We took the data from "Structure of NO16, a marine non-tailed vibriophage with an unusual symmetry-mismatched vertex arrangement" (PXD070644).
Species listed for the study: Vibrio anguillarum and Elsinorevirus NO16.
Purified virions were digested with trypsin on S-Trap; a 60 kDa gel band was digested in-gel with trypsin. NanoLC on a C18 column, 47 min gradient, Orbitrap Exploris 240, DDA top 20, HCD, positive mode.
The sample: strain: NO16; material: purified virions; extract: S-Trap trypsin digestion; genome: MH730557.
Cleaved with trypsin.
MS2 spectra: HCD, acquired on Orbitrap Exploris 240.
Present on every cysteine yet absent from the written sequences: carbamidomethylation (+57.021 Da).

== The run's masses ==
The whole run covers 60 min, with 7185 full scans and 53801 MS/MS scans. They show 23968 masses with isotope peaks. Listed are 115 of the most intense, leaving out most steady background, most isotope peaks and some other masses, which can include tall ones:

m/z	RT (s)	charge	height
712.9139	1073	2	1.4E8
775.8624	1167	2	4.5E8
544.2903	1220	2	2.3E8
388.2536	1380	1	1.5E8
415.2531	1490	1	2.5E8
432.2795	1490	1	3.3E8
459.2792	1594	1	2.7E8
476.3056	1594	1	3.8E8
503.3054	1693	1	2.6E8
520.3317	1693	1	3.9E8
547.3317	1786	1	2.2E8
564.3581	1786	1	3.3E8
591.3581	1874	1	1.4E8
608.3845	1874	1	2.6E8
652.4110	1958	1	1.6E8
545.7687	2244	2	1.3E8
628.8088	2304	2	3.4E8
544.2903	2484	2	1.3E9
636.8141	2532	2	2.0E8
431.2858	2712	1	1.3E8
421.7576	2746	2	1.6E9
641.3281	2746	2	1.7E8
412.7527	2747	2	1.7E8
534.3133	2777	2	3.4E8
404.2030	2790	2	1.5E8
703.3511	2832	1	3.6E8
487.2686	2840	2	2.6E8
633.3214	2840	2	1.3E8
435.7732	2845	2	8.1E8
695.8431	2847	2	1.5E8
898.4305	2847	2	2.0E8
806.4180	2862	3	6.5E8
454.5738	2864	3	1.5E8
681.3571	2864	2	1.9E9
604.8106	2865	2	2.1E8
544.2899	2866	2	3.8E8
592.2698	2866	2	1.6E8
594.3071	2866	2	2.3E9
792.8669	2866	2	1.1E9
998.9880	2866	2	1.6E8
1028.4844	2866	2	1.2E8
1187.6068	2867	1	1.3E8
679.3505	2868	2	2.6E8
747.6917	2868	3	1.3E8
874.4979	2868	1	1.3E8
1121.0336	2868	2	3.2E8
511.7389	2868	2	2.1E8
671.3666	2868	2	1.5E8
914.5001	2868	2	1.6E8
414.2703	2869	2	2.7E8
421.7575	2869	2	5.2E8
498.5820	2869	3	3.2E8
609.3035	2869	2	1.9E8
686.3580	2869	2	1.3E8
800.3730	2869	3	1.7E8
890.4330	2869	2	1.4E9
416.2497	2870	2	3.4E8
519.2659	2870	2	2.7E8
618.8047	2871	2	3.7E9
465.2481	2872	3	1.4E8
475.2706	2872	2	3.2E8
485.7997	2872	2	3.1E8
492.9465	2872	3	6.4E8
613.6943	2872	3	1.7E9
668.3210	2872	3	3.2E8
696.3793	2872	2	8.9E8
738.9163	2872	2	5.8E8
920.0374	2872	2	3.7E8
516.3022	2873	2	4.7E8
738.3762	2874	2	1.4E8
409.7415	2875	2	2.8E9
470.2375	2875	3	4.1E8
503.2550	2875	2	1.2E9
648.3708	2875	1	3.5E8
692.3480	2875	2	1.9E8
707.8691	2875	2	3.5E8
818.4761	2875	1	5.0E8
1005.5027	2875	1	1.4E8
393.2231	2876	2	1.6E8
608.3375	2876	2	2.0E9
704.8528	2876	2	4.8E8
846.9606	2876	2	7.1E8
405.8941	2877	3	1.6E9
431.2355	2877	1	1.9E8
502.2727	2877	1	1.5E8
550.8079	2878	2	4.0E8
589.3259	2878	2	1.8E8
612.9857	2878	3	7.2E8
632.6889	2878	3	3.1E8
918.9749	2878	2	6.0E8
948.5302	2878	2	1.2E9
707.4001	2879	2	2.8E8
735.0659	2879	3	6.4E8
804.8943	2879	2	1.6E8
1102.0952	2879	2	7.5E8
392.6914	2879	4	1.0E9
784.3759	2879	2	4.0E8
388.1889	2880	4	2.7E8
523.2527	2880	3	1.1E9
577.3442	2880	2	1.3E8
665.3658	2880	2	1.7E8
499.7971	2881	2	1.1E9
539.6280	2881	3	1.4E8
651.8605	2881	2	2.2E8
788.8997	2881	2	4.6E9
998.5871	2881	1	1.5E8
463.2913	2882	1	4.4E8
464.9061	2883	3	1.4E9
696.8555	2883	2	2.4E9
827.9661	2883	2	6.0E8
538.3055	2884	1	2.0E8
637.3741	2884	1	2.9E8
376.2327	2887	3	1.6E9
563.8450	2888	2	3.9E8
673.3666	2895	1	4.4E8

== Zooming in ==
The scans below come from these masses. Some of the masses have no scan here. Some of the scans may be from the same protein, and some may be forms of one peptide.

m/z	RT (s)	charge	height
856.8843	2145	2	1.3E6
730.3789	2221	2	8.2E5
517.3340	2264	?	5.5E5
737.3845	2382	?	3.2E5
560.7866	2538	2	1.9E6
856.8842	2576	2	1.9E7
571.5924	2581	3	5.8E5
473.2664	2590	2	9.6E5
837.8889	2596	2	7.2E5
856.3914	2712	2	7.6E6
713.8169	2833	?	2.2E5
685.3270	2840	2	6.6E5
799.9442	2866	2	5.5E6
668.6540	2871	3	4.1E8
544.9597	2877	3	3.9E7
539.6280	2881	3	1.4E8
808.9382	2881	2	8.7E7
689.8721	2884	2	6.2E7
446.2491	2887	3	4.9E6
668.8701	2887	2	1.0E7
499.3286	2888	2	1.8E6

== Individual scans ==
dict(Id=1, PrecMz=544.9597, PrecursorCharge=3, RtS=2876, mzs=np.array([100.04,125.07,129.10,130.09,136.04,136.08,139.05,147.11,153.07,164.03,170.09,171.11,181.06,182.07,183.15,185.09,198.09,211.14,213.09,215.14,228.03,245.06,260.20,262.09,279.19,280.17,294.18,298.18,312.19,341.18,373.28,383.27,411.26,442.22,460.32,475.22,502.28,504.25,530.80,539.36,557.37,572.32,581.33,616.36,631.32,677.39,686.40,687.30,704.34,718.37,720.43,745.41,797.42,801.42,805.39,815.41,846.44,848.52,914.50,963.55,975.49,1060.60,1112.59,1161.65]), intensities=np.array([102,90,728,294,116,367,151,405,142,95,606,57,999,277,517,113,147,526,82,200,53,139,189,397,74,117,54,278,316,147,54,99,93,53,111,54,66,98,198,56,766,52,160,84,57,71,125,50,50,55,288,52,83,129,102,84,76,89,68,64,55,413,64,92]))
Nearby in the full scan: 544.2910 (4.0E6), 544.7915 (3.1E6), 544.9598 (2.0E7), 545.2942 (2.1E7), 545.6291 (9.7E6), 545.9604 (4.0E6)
Marked peaks:
- y1, 147.11
- y2, 260.20
- y3, 373.28
- y4, 460.32
- y5, 557.37
- y5^2, 279.19
- y6, 720.43
- y7, 848.52
- y8, 963.55
- y9, 1060.60
- y9^2, 530.80
- y10, 1161.65
- y10^2, 581.33
- y12^2, 686.40
- b2, 262.09
- y1-18, 129.10
- y1-17, 130.09
- y5-18, 539.36
- y10-18^2, 572.32
- y12-18^2, 677.39
- b2-64, 198.09
- b2-17, 245.06
- int(PSL-18), 280.17
- int(PLT-18), 294.18
- int(PSL), 298.18
- int(PLT), 312.19
- int(PDK), 341.18
- int(PSLI), 411.26
- immonium Y, 136.08
Top hit: NM[+15.9949]PLTPDKYPSLIK (prob. 0.99)
Source protein: Structural protein (EAY07_15815, A0AAW4AQF6)

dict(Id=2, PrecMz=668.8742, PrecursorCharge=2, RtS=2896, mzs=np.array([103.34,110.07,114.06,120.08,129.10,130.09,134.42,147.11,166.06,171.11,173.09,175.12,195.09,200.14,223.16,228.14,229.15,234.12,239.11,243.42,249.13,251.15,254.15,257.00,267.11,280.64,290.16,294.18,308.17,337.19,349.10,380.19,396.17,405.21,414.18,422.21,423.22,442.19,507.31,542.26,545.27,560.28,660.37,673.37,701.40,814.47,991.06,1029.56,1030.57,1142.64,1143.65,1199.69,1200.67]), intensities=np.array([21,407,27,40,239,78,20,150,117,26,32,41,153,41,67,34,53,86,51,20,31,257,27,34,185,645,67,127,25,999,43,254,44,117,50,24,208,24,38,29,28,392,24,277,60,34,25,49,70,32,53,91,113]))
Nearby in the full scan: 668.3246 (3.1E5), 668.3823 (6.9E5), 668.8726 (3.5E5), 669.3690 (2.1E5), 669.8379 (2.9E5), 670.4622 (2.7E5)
Marked peaks:
- y1, 175.12
- y6, 701.40
- y7, 814.47
- y9, 1029.56
- y10, 1142.64
- y11, 1199.69
- b2, 195.09
- b3, 308.17
- b4, 422.21
- b3-18, 290.16
- b10-18, 1030.57
- immonium H, 110.07
Top hit: HGLNTIEGIINR (prob. 0.90)
Source protein: Structural protein (EAY07_15815, A0AAW4AQF6)

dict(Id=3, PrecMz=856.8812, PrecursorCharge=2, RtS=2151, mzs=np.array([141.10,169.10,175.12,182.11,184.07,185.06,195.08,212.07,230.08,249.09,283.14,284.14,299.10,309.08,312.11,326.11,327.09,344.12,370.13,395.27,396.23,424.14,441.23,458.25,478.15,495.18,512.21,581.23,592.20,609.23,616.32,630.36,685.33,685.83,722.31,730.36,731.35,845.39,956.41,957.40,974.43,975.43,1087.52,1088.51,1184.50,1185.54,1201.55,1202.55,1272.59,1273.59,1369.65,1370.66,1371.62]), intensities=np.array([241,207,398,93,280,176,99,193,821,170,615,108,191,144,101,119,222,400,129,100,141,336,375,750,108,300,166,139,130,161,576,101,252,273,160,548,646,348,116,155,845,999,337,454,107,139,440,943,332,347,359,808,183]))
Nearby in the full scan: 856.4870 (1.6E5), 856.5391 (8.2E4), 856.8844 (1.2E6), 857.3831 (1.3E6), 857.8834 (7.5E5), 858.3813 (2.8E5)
Marked peaks:
- y1, 175.12
- y3, 458.25
- y5, 616.32
- y6, 730.36
- y7, 845.39
- y8, 974.43
- y9, 1087.52
- y10, 1201.55
- y11, 1272.59
- y12, 1369.65
- y12^2, 685.33
- b2, 230.08
- b3, 344.12
- b5, 512.21
- y3-17, 441.23
- y8-17, 957.40
- b2-18, 212.07
- b3-18, 326.11
- b3-17, 327.09
- b4-17, 424.14
- b5-17, 495.18
- b6-17, 609.23
- b7-17, 722.31
- int(PA-28), 141.10
- int(PA), 169.10
- int(NPA), 283.14
- int(PANI), 396.23
- y12^2 13C, 685.83
- y8 13C, 975.43
- y9 13C, 1088.51
- y11 13C, 1273.59
Top hit: NN[+0.9840]NPANIEDNGTPWR (prob. 0.80) or N[+0.9840]NNPANIEDNGTPWR (prob. 0.20)
The peaks do not settle the modification site.
Source protein: Structural protein (EAY07_15815, A0AAW4AQF6)

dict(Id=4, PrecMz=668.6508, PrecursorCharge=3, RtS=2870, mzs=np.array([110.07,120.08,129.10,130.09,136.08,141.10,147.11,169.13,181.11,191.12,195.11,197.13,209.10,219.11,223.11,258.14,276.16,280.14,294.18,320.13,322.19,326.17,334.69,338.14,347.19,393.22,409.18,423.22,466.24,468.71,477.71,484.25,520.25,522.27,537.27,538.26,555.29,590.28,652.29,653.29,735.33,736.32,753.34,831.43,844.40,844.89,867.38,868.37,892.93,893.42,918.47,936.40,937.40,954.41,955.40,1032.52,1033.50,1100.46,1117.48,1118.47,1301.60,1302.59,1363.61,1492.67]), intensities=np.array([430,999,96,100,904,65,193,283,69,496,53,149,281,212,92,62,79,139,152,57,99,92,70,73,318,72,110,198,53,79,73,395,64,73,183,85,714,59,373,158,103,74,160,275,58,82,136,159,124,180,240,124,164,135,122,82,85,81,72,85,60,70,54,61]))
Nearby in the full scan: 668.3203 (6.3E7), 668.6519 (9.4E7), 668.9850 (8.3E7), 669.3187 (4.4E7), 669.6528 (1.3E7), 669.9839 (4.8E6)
Marked peaks:
- y1, 147.11
- y2, 276.16
- y3, 347.19
- y4, 484.25
- y5, 555.29
- y6^2, 334.69
- y7, 831.43
- y8, 918.47
- y9, 1032.52
- y12, 1363.61
- y13, 1492.67
- y15^2, 844.89
- y16^2, 893.42
- b2, 219.11
- y1-18, 129.10
- y1-17, 130.09
- y2-18, 258.14
- y4-18, 466.24
- y5-17, 538.26
- b9-18, 954.41
- b9-17, 955.40
- a2, 191.12
- int(PV-28), 169.13
- int(AH-28), 181.11
- int(PP), 195.11
- int(PV), 197.13
- int(AH), 209.10
- int(AHA), 280.14
- int(PPV), 294.18
- int(HAE-18), 320.13
- int(IAH), 322.19
- int(PVE), 326.17
- int(HAE), 338.14
- int(IAHA), 393.22
- int(AHAE), 409.18
- int(PPVE), 423.22
- immonium H, 110.07
- immonium F, 120.08
- immonium Y, 136.08
Top hit: FAPPVEN[+0.9840]DTNSYIAHAEK (prob. 0.65) or FAPPVENDTN[+0.9840]SYIAHAEK (prob. 0.30)
The peaks do not settle the modification site.
Source protein: Structural protein (EAY07_15815, A0AAW4AQF6)

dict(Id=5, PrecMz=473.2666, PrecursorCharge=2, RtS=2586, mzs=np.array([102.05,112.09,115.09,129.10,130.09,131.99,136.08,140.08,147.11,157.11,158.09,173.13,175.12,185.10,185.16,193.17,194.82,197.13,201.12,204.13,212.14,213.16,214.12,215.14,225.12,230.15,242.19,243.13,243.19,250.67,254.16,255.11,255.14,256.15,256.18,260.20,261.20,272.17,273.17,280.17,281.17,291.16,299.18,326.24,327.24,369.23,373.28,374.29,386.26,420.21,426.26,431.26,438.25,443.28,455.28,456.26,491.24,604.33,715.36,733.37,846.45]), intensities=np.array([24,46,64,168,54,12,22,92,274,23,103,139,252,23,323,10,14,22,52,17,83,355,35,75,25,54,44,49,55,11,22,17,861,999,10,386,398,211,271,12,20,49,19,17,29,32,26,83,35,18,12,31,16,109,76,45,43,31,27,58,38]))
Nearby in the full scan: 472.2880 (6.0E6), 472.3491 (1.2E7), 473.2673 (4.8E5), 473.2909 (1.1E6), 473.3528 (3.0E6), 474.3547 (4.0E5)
Marked peaks:
- y1, 147.11
- y3, 291.16
- y4, 420.21
- y5, 491.24
- y6, 604.33
- y7, 733.37
- y8, 846.45
- b2, 213.16
- b4, 455.28
- y1-18, 129.10
- y1-17, 130.09
- y7-18, 715.36
- a2, 185.16
- immonium E, 102.05
Top hit: VLELAEGSK (prob. 0.99)
Source protein: UvrABC system protein A (uvrA, A0AAW4BB73)

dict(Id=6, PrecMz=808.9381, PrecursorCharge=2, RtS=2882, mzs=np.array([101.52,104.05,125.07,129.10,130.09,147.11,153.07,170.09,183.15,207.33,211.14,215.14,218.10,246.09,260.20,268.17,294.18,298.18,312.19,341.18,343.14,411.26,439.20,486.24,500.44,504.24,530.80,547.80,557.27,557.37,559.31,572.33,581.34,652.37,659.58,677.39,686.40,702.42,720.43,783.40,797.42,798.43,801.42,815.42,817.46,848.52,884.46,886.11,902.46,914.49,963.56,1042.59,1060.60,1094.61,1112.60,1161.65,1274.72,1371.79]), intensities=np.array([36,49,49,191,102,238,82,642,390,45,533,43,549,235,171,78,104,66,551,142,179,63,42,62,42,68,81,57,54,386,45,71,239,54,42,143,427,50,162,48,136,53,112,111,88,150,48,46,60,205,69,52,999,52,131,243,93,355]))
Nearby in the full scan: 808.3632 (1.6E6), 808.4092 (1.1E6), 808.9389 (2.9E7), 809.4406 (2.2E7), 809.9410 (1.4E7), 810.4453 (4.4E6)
Relative to scan 1, this peptide measures about 16.00 Da lighter. Recurring here: that scan's y6, y7, y8, y9, y9^2, y10, y10^2 and y12^2. Moved by the same mass: that scan's b2 to 246.09.
Marked peaks:
- y1, 147.11
- y2, 260.20
- y5, 557.37
- y6, 720.43
- y7, 848.52
- y8, 963.56
- y9, 1060.60
- y9^2, 530.80
- y10, 1161.65
- y10^2, 581.34
- y11, 1274.72
- y12, 1371.79
- y12^2, 686.40
- b2, 246.09
- b3, 343.14
- b5, 557.27
- y1-18, 129.10
- y1-17, 130.09
- y6-18, 702.42
- y9-18, 1042.59
- y10-18^2, 572.33
- y12-18^2, 677.39
- b4-17, 439.20
- a2, 218.10
- int(PL-28), 183.15
- int(PL), 211.14
- int(LT), 215.14
- int(PLT-18), 294.18
- int(PSL), 298.18
- int(PLT), 312.19
- int(PDK), 341.18
- int(PDKY), 504.24
- int(PLTPDK), 652.37
- immonium M, 104.05
Top hit: NMPLTPDKYPSLIK (prob. 0.99)
Source protein: Structural protein (EAY07_15815, A0AAW4AQF6)

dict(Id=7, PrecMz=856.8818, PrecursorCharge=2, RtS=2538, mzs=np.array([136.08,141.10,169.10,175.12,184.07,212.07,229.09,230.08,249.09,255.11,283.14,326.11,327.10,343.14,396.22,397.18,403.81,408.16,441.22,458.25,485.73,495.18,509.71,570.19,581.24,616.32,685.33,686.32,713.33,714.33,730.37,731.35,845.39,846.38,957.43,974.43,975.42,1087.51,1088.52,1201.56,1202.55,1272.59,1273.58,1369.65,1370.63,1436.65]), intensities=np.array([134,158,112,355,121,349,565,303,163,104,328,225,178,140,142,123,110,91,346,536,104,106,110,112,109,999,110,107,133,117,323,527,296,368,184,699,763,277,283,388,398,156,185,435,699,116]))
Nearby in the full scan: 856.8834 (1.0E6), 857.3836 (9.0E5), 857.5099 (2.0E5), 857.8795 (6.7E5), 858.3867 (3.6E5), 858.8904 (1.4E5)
Marked peaks:
- y1, 175.12
- y3, 458.25
- y5, 616.32
- y6, 730.37
- y7, 845.39
- y8, 974.43
- y9, 1087.51
- y10, 1201.56
- y11, 1272.59
- y12, 1369.65
- y12^2, 685.33
- b2, 229.09
- y3-17, 441.22
- y6-17, 713.33
- b2-17, 212.07
- b3-18, 326.11
- b3-17, 327.10
- b5-17, 495.18
- int(PA-28), 141.10
- int(PA), 169.10
- int(NN[+0.9840]), 230.08
- int(PAN), 283.14
- int(PANI), 396.22
- y9 13C, 1088.52
Top hit: NNN[+0.9840]PANIEDNGTPWR (prob. 0.65) or NN[+0.9840]NPANIEDNGTPWR (prob. 0.10) or NNNPAN[+0.9840]IEDNGTPWR (prob. 0.05) or NNNPANIEDN[+0.9840]GTPWR (prob. 0.05)
The peaks do not settle the modification site.
Source protein: Structural protein (EAY07_15815, A0AAW4AQF6)

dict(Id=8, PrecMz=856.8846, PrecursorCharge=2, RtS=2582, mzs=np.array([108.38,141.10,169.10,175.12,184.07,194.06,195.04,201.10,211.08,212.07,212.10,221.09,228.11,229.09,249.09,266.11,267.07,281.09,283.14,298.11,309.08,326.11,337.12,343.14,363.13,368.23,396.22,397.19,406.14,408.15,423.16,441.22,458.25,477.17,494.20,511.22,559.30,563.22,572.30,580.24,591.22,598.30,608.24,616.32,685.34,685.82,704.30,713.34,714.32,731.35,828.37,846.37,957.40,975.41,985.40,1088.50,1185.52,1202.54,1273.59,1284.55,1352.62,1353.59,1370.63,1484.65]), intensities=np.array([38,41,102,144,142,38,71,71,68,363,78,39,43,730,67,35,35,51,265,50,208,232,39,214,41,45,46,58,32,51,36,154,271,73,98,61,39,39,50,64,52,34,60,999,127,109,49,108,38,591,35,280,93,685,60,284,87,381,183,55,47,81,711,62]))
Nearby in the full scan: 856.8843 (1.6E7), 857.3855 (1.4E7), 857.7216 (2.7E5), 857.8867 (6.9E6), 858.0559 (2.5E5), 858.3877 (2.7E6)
Marked peaks:
- y1, 175.12
- y3, 458.25
- y4, 559.30
- y5, 616.32
- y6, 731.35
- y7, 846.37
- y8, 975.41
- y9, 1088.50
- y10, 1202.54
- y11, 1273.59
- y12, 1370.63
- y12^2, 685.82
- y13, 1484.65
- b2, 229.09
- b3, 343.14
- b5, 511.22
- y3-17, 441.22
- y5-18, 598.30
- y6-18, 713.34
- y6-17, 714.32
- y7-18, 828.37
- y8-18, 957.40
- y10-17, 1185.52
- y12-18, 1352.62
- y12-17, 1353.59
- b2-18, 211.08
- b2-17, 212.07
- b3-17, 326.11
- b4-17, 423.16
- b5-17, 494.20
- b6-17, 608.24
- a2, 201.10
- int(PA-28), 141.10
- int(PA), 169.10
- int(NP), 212.10
- int(NPA), 283.14
- int(PANI), 396.22
Top hit: NNNPANIEDN[+0.9840]GTPWR (prob. 0.99)
Source protein: Structural protein (EAY07_15815, A0AAW4AQF6)

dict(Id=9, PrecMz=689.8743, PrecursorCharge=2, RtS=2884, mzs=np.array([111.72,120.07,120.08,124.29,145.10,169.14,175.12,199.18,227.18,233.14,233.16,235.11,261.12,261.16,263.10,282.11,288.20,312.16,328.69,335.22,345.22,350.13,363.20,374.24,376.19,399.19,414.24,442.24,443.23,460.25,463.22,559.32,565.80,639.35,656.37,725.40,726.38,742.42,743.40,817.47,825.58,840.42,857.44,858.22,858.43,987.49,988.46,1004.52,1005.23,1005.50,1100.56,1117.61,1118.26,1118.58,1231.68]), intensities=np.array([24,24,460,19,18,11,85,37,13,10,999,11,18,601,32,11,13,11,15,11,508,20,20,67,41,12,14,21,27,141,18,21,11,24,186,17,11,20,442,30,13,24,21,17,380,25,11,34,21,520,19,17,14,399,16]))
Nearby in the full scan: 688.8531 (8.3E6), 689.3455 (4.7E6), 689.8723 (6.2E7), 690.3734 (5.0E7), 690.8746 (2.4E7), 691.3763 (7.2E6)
Marked peaks:
- y1, 175.12
- y2, 288.20
- y3, 345.22
- y4, 460.25
- y5, 559.32
- y6, 656.37
- y6^2, 328.69
- y7, 743.40
- y8, 858.43
- y9, 1005.50
- y10, 1118.58
- b2, 261.16
- b3, 374.24
- y4-18, 442.24
- y4-17, 443.23
- y6-17, 639.35
- y7-18, 725.40
- y7-18^2, 363.20
- y8-18, 840.42
- y9-18, 987.49
- a2, 233.16
- int(II-28), 199.18
- int(II), 227.18
- int(FD-28), 235.11
- int(FD), 263.10
- int(PVN[+0.9840]), 312.16
- int(FDS), 350.13
- int(IFD), 376.19
- int(DSPV), 399.19
- int(IFDS), 463.22
- immonium F, 120.08
Top hit: FIIFDSPVN[+0.9840]GIR (prob. 0.99)
Source protein: Structural protein (EAY07_15815, A0AAW4AQF6)

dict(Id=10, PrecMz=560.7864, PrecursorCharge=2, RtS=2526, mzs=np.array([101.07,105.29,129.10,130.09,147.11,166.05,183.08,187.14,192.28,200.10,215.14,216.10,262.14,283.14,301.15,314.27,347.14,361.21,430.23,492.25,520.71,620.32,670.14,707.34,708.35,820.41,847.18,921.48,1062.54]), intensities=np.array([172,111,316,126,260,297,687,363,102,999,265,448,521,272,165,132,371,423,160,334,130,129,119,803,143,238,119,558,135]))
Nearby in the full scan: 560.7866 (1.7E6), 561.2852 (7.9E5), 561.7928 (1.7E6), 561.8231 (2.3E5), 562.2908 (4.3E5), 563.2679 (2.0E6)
Marked peaks:
- y1, 147.11
- y2, 262.14
- y3, 361.21
- y4, 492.25
- y5, 620.32
- y6, 707.34
- y7, 820.41
- y8, 921.48
- b2, 200.10
- b3, 301.15
- y1-18, 129.10
- y1-17, 130.09
- b2-17, 183.08
- b3-18, 283.14
- int(TI-28), 187.14
- int(TI), 215.14
- int(SQ), 216.10
- int(SQM), 347.14
- int(QTIS), 430.23
- immonium Q, 101.07
Top hit: AQTISQMVDK (prob. 0.99)
Source protein: UvrABC system protein A (uvrA, A0AAW4BB73)

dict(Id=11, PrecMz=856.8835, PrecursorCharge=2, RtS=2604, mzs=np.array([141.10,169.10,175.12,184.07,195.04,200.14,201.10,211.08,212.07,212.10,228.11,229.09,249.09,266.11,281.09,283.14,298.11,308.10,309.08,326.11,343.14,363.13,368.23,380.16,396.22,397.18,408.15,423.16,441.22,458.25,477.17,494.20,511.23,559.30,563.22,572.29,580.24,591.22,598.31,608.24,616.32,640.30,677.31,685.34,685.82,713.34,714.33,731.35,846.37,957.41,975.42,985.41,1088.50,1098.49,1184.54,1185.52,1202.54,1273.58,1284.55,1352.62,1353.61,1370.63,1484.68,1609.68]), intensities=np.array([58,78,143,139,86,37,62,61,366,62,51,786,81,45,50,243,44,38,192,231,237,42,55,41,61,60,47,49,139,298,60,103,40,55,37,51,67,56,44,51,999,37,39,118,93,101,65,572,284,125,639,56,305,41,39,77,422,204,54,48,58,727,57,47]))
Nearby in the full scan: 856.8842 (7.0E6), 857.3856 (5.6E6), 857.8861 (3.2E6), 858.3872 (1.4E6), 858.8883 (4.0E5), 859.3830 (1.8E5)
Same precursor as scan 8 and at about the same time. Shared peaks include scan 8's y7, y8, y9, y10, y11, y12, y12^2 and y13.
Marked peaks:
- y1, 175.12
- y3, 458.25
- y4, 559.30
- y5, 616.32
- y6, 731.35
- y7, 846.37
- y8, 975.42
- y9, 1088.50
- y10, 1202.54
- y11, 1273.58
- y12, 1370.63
- y12^2, 685.82
- y13, 1484.68
- b2, 229.09
- b3, 343.14
- b5, 511.23
- y3-17, 441.22
- y5-18, 598.31
- y6-18, 713.34
- y6-17, 714.33
- y8-18, 957.41
- y10-18, 1184.54
- y10-17, 1185.52
- y12-18, 1352.62
- y12-17, 1353.61
- y12-17^2, 677.31
- b2-18, 211.08
- b2-17, 212.07
- b3-17, 326.11
- b4-17, 423.16
- b5-17, 494.20
- b6-17, 608.24
- a2, 201.10
- int(PA-28), 141.10
- int(PA), 169.10
- int(NP), 212.10
- int(NPA), 283.14
- int(PANI), 396.22
- int(NNPA), 397.18
Top hit: NNNPANIEDN[+0.9840]GTPWR (prob. 0.99)
Source protein: Structural protein (EAY07_15815, A0AAW4AQF6)

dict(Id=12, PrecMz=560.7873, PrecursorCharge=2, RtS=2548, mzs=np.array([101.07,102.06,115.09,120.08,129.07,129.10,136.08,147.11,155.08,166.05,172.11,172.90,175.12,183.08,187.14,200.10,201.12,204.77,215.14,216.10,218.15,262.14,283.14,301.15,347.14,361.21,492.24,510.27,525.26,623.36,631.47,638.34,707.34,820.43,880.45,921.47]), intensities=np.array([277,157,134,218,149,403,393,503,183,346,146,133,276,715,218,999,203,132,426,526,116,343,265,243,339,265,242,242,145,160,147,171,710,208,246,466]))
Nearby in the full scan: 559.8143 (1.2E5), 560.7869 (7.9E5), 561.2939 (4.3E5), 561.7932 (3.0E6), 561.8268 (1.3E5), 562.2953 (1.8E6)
Same precursor as scan 10 and at about the same time. The peaks in common include scan 10's b3, y1, y2, y3, y4, y6, y7 and y8.
Marked peaks:
- y1, 147.11
- y2, 262.14
- y3, 361.21
- y4, 492.24
- y6, 707.34
- y7, 820.43
- y8, 921.47
- y9^2, 525.26
- b2, 200.10
- b3, 301.15
- y1-18, 129.10
- b2-17, 183.08
- b3-18, 283.14
- a2, 172.11
- int(TI-28), 187.14
- int(IS), 201.12
- int(TI), 215.14
- int(SQ), 216.10
- int(SQM), 347.14
- immonium Q, 101.07
Top hit: AQTISQMVDK (prob. 0.99)
Source protein: UvrABC system protein A (uvrA, A0AAW4BB73)

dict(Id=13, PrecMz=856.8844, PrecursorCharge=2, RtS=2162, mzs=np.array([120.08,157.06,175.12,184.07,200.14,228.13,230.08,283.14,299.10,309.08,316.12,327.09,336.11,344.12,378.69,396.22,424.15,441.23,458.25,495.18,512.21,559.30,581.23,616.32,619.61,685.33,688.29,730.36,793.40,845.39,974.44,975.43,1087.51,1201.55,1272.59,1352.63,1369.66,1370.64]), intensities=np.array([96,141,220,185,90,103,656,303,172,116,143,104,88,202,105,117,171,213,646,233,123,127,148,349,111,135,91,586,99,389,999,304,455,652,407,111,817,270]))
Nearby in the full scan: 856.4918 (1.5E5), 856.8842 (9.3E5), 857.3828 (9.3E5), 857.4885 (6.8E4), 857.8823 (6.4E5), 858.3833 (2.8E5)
Same precursor as scan 8, but 7 min earlier. A modification may sit on another residue here, which would move the fragments between the two sites. Shared peaks include that scan's y1, y3, y4 and y5.
Marked peaks:
- y1, 175.12
- y3, 458.25
- y4, 559.30
- y5, 616.32
- y6, 730.36
- y7, 845.39
- y8, 974.44
- y9, 1087.51
- y10, 1201.55
- y11, 1272.59
- y12, 1369.66
- y12^2, 685.33
- b2, 230.08
- b3, 344.12
- b5, 512.21
- y3-17, 441.23
- y12-17, 1352.63
- b3-17, 327.09
- b4-17, 424.15
- b5-17, 495.18
- a3, 316.12
- int(NI-28), 200.14
- int(NI), 228.13
- int(NPA), 283.14
- int(PANI), 396.22
Top hit: NN[+0.9840]NPANIEDNGTPWR (prob. 0.80) or N[+0.9840]NNPANIEDNGTPWR (prob. 0.20)
The peaks do not settle the modification site.
Source protein: Structural protein (EAY07_15815, A0AAW4AQF6)

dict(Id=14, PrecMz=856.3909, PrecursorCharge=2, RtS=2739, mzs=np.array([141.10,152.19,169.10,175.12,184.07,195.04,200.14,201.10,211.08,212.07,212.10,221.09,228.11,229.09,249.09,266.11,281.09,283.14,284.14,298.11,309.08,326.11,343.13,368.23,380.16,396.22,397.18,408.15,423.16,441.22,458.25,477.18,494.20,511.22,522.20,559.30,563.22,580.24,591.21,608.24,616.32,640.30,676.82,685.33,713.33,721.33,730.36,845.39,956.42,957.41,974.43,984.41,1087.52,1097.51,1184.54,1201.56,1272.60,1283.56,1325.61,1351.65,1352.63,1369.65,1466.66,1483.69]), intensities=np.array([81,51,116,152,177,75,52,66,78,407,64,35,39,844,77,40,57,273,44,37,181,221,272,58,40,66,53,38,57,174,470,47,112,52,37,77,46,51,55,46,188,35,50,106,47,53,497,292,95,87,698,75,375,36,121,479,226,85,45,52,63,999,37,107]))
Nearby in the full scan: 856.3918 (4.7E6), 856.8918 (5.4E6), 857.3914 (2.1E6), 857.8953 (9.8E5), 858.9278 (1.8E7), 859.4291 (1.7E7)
Compared with scan 11, the neutral mass is about 0.99 Da lighter. Recurring here: scan 11's b2, b3, b5, y1, y3, y4 and y5. Moved by the same mass: that scan's y6 to 730.36, y7 to 845.39, y8 to 974.43, y9 to 1087.52, y10 to 1201.56.
Marked peaks:
- y1, 175.12
- y3, 458.25
- y4, 559.30
- y5, 616.32
- y6, 730.36
- y7, 845.39
- y8, 974.43
- y9, 1087.52
- y10, 1201.56
- y11, 1272.60
- y12, 1369.65
- y12^2, 685.33
- y13, 1483.69
- b2, 229.09
- b3, 343.13
- b5, 511.22
- y3-17, 441.22
- y6-17, 713.33
- y8-18, 956.42
- y8-17, 957.41
- y12-17, 1352.63
- y12-17^2, 676.82
- y13-17, 1466.66
- b2-18, 211.08
- b2-17, 212.07
- b3-17, 326.11
- b4-17, 423.16
- b5-17, 494.20
- b6-17, 608.24
- b7-17, 721.33
- a2, 201.10
- int(PA-28), 141.10
- int(PA), 169.10
- int(NP), 212.10
- int(NPA), 283.14
- int(PW), 284.14
- int(PANI), 396.22
- int(NNPA), 397.18
- int(PANIED), 640.30
Top hit: NNNPANIEDNGTPWR (prob. 0.99)
Source protein: Structural protein (EAY07_15815, A0AAW4AQF6)

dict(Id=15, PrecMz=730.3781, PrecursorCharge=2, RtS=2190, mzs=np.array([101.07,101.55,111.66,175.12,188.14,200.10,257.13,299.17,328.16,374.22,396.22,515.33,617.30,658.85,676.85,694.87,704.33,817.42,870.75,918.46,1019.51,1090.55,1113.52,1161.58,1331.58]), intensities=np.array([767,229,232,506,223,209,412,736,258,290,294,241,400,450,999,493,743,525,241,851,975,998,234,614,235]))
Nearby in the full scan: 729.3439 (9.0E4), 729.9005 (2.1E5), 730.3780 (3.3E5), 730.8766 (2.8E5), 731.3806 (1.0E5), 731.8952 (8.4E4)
Marked peaks:
- y1, 175.12
- y3, 374.22
- y6, 617.30
- y7, 704.33
- y8, 817.42
- y9, 918.46
- y10, 1019.51
- y11, 1090.55
- y12, 1161.58
- b3, 299.17
- int(QA), 200.10
- int(GQA), 257.13
- int(GQAA), 328.16
- immonium Q, 101.07
Top hit: LGQAATTLSGGEAQR (prob. 0.99)
Source protein: UvrABC system protein A (uvrA, A0AAW4BB73)

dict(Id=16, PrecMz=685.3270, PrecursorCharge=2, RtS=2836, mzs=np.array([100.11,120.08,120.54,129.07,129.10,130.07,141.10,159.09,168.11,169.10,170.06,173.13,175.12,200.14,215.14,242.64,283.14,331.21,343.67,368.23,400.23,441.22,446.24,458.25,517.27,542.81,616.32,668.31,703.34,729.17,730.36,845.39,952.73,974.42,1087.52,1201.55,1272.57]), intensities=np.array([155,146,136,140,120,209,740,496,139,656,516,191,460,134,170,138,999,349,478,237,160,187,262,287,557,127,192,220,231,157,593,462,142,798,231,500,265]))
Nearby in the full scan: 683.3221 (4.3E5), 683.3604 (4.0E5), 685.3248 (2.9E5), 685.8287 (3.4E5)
Relative to scan 14, the neutral mass is about 342.13 Da lighter. The peaks in common include that scan's y1, y3, y5, y6, y7, y8, y9 and y10. Moved by the same mass: that scan's b5 to 169.10 (b2 here).
Marked peaks:
- y1, 175.12
- y3, 458.25
- y5, 616.32
- y6, 730.36
- y7, 845.39
- y8, 974.42
- y9, 1087.52
- y10, 1201.55
- y11, 1272.57
- b2, 169.10
- b3, 283.14
- y3-17, 441.22
- a2, 141.10
- immonium W, 159.09
Top hit: PANIEDNGTPWR (prob. 0.99)
Source protein: Structural protein (EAY07_15815, A0AAW4AQF6)

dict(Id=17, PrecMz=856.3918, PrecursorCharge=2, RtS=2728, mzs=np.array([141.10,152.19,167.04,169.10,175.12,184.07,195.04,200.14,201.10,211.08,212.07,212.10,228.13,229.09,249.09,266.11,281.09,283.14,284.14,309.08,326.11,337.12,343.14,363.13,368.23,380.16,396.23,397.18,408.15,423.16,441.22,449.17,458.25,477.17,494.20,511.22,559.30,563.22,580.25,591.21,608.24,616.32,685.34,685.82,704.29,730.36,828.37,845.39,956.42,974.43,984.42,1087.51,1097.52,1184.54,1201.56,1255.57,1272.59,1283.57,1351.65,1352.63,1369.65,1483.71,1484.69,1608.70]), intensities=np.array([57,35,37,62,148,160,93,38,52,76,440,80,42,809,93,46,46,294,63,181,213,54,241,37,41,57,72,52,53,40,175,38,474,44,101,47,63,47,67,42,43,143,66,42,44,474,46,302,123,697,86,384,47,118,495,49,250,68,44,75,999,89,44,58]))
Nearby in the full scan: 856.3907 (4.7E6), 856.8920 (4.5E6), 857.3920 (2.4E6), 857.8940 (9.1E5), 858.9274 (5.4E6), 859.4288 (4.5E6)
The same precursor as scan 14 and at about the same time. Shared peaks include scan 14's y6, y7, y8, y9, y10, y11, y12 and y12^2.
Marked peaks:
- y1, 175.12
- y3, 458.25
- y4, 559.30
- y5, 616.32
- y6, 730.36
- y7, 845.39
- y8, 974.43
- y9, 1087.51
- y10, 1201.56
- y11, 1272.59
- y12, 1369.65
- y12^2, 685.34
- b2, 229.09
- b3, 343.14
- b5, 511.22
- y3-17, 441.22
- y7-17, 828.37
- y8-18, 956.42
- y10-17, 1184.54
- y11-17, 1255.57
- y12-18, 1351.65
- y12-17, 1352.63
- b2-18, 211.08
- b2-17, 212.07
- b3-17, 326.11
- b4-17, 423.16
- b5-17, 494.20
- b6-17, 608.24
- a2, 201.10
- int(PA-28), 141.10
- int(PA), 169.10
- int(NI-28), 200.14
- int(NP), 212.10
- int(NI), 228.13
- int(NPA), 283.14
- int(PW), 284.14
- int(PANI), 396.23
- int(NNPA), 397.18
Top hit: NNNPANIEDNGTPWR (prob. 0.99)
Source protein: Structural protein (EAY07_15815, A0AAW4AQF6)

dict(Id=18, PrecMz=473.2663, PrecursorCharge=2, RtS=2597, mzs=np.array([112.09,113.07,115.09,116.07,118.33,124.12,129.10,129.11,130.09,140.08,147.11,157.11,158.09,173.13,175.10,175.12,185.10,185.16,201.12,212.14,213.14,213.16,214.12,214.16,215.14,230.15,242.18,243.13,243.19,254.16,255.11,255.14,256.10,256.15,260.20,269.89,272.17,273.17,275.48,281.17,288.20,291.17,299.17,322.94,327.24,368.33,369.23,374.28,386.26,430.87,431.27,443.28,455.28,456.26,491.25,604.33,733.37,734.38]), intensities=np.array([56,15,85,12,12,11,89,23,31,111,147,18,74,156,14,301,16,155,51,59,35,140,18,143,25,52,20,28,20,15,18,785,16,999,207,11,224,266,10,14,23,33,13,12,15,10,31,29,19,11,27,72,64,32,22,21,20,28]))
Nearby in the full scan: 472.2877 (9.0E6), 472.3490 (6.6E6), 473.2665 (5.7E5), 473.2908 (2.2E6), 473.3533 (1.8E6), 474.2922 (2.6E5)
Same precursor as scan 5 and at about the same time. Recurring here: scan 5's b2, b4, y1, y3, y5, y6 and y7.
Marked peaks:
- y1, 147.11
- y3, 291.17
- y5, 491.25
- y6, 604.33
- y7, 733.37
- b2, 213.16
- b4, 455.28
- y1-18, 129.10
- y1-17, 130.09
- a2, 185.16
Top hit: VLELAEGSK (prob. 0.90)
Source protein: UvrABC system protein A (uvrA, A0AAW4BB73)

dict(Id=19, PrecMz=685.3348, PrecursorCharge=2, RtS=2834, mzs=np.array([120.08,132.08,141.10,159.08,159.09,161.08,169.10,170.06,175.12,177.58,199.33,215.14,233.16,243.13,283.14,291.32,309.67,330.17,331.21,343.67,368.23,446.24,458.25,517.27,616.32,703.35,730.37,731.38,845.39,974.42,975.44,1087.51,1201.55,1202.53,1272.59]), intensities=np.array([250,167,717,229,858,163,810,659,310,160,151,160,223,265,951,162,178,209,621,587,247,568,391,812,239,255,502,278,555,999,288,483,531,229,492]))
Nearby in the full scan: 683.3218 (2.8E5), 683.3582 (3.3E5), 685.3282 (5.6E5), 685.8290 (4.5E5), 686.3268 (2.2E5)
The same precursor as scan 16 and at about the same time. The peaks in common include that scan's y3, y5, y6, y7, y8, y9, y10 and y11.
Marked peaks:
- y1, 175.12
- y3, 458.25
- y5, 616.32
- y6, 730.37
- y7, 845.39
- y8, 974.42
- y9, 1087.51
- y10, 1201.55
- y11, 1272.59
- b2, 169.10
- b3, 283.14
- a2, 141.10
- int(GT), 159.08
- int(IE-28), 215.14
- int(IE), 243.13
- immonium W, 159.09
Top hit: PANIEDNGTPWR (prob. 0.90)
Source protein: Structural protein (EAY07_15815, A0AAW4AQF6)

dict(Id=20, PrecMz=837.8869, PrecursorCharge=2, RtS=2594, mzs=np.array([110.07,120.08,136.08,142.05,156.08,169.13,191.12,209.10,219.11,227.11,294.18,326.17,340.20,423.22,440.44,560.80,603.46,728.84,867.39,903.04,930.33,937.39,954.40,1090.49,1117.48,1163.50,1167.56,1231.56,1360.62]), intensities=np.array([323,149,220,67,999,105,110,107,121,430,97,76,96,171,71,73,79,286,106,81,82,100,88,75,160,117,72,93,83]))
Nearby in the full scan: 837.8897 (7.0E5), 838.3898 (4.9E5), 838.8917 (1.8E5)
Marked peaks:
- y1, 156.08
- y2, 227.11
- y3, 340.20
- y10, 1163.50
- y13^2, 728.84
- b2, 219.11
- y2-18, 209.10
- a2, 191.12
- int(PPV), 294.18
- int(PVE), 326.17
- int(PPVE), 423.22
- immonium H, 110.07
- immonium F, 120.08
- immonium Y, 136.08
Top hit: FAPPVENDTNSYIAH (prob. 0.75)
Source protein: Structural protein (EAY07_15815, A0AAW4AQF6), if the peptide is right

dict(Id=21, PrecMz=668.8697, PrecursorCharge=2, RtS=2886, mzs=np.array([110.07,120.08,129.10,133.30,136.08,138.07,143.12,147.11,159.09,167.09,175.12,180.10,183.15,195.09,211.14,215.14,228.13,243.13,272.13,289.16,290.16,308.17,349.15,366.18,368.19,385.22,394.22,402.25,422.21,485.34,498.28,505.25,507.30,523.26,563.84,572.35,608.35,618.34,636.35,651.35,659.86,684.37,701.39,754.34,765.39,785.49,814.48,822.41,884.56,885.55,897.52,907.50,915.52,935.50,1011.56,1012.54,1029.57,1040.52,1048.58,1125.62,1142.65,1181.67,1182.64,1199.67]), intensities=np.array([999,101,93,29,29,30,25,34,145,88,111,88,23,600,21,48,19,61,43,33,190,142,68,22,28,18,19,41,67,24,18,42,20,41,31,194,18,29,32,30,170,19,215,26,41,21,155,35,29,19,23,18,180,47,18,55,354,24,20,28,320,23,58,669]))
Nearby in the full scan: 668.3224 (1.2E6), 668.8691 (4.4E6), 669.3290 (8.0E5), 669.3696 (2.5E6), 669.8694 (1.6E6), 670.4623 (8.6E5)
The same precursor as scan 2 and at about the same time. Shared peaks include scan 2's b3, b4, y1, y6, y7, y9, y10 and y11.
Marked peaks:
- y1, 175.12
- y2, 289.16
- y3, 402.25
- y5, 572.35
- y6, 701.39
- y7, 814.48
- y8, 915.52
- y9, 1029.57
- y10, 1142.65
- y11, 1199.67
- b2, 195.09
- b3, 308.17
- b4, 422.21
- b5, 523.26
- b6, 636.35
- b7, 765.39
- b8, 822.41
- b9, 935.50
- b10, 1048.58
- y2-17, 272.13
- y3-17, 385.22
- y6-17, 684.37
- y8-18, 897.52
- y9-18, 1011.56
- y9-17, 1012.54
- y10-17, 1125.62
- y11-18, 1181.67
- y11-17, 1182.64
- b3-18, 290.16
- b5-18, 505.25
- b6-18, 618.34
- a2, 167.09
- a4, 394.22
- a6, 608.35
- a9, 907.50
- parent-18^2, 659.86
- int(TI), 215.14
- int(LN), 228.13
- int(IE), 243.13
- immonium H, 110.07
Top hit: HGLNTIEGIINR (prob. 0.99)
Source protein: Structural protein (EAY07_15815, A0AAW4AQF6)

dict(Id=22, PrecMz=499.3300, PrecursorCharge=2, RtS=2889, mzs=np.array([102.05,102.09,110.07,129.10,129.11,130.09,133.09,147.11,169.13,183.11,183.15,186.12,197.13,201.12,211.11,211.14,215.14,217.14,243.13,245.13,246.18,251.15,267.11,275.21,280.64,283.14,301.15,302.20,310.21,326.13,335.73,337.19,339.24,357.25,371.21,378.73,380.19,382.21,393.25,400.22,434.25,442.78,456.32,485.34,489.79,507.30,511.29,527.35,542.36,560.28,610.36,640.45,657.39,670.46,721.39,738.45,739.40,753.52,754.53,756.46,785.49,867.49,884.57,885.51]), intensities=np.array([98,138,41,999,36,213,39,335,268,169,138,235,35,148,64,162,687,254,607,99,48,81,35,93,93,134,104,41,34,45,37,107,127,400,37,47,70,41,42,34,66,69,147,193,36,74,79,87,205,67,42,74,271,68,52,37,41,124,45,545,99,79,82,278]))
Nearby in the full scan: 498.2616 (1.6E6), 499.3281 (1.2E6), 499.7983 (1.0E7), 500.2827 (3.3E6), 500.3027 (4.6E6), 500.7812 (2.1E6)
Marked peaks:
- y1, 147.11
- y2, 246.18
- y4, 456.32
- y5, 527.35
- y7, 753.52
- y8, 884.57
- b2, 245.13
- y1-18, 129.10
- y1-17, 130.09
- a2, 217.14
Top hit: LMLLAPIVK (prob. 0.90)
Source protein: UvrABC system protein A (uvrA, A0AAW4BB73)
Likely interfering peptide: IEVDGKPIK (2+), giving b2 243.13, y3 357.25, y4 485.34, y5 542.36, y6 657.39, b7 739.40, y7 756.46, y8 885.51

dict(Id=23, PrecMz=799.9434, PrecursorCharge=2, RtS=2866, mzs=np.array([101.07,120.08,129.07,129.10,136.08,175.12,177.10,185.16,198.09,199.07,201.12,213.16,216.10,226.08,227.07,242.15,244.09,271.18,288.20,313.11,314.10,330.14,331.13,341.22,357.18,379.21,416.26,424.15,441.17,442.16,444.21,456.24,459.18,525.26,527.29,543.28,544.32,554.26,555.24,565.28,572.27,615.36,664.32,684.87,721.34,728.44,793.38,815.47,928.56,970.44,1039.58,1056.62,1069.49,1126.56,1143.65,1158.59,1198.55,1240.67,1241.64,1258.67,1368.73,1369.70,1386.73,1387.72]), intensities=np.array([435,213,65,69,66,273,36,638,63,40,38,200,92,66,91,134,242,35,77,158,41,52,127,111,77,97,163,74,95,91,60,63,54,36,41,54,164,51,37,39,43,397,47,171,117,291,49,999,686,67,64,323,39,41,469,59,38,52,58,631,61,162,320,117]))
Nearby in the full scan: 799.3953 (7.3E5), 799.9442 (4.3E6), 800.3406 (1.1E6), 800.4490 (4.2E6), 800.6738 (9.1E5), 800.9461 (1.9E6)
Marked peaks:
- y1, 175.12
- y2, 288.20
- y4, 416.26
- y5, 544.32
- y6, 615.36
- y7, 728.44
- y8, 815.47
- y9, 928.56
- y10, 1056.62
- y11, 1143.65
- y12, 1258.67
- y13, 1386.73
- b2, 213.16
- b3, 341.22
- b4, 456.24
- b5, 543.28
- y2-17, 271.18
- y5-17, 527.29
- y12-17, 1241.64
- y13-18, 1368.73
- y13-17, 1369.70
- y13-18^2, 684.87
- a2, 185.16
- int(GA), 129.07
- int(SQ-18), 198.09
- int(LS), 201.12
- int(SQ), 216.10
- int(IQ), 242.15
- int(QD), 244.09
- int(QDS-18), 313.11
- int(QDS), 331.13
- int(IQD), 357.18
- int(IQDS), 444.21
- int(QDSQ), 459.18
- immonium Q, 101.07
Top hit: VIQDSQLSLAQGAIR (prob. 0.99)
Source protein: UvrABC system protein A (uvrA, A0AAW4BB73)

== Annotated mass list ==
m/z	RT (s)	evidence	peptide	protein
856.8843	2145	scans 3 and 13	NN[+0.9840]NPANIEDNGTPWR (site uncertain)	Structural protein (A0AAW4AQF6)
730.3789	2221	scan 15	LGQAATTLSGGEAQR	uvrA
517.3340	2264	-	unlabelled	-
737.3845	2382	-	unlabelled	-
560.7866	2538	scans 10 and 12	AQTISQMVDK	uvrA
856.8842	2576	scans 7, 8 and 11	NNNPANIEDN[+0.9840]GTPWR	Structural protein (A0AAW4AQF6)
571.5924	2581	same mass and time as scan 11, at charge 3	NNNPANIEDN[+0.9840]GTPWR	Structural protein (A0AAW4AQF6)
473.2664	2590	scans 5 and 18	VLELAEGSK	uvrA
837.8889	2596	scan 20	FAPPVENDTNSYIAH (uncertain)	Structural protein (A0AAW4AQF6), if the peptide is right
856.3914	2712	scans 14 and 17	NNNPANIEDNGTPWR	Structural protein (A0AAW4AQF6)
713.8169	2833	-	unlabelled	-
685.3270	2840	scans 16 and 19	PANIEDNGTPWR	Structural protein (A0AAW4AQF6)
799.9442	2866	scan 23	VIQDSQLSLAQGAIR	uvrA
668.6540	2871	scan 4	FAPPVEN[+0.9840]DTNSYIAHAEK (site uncertain)	Structural protein (A0AAW4AQF6)
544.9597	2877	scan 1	NM[+15.9949]PLTPDKYPSLIK	Structural protein (A0AAW4AQF6)
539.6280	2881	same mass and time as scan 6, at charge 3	NMPLTPDKYPSLIK	Structural protein (A0AAW4AQF6)
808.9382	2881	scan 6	NMPLTPDKYPSLIK	Structural protein (A0AAW4AQF6)
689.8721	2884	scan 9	FIIFDSPVN[+0.9840]GIR	Structural protein (A0AAW4AQF6)
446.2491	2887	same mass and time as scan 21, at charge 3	HGLNTIEGIINR	Structural protein (A0AAW4AQF6)
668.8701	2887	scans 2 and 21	HGLNTIEGIINR	Structural protein (A0AAW4AQF6)
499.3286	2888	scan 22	LMLLAPIVK	uvrA

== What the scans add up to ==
- Scans 1, 2, 3, 4, 6, 7, 8, 9, 11, 13, 14, 16, 17, 19 and 21: 6 peptides of Structural protein (EAY07_15815, A0AAW4AQF6). These scans cover residues 7-21, 30-41, 54-83 and 90-103 of its 127 residues. Scan 20 may belong here too.
- Scans 5, 10, 12, 15, 18, 22 and 23: 5 peptides of UvrABC system protein A (uvrA, A0AAW4BB73). These scans cover residues 129-156, 293-307 and 822-836 of its 940 residues.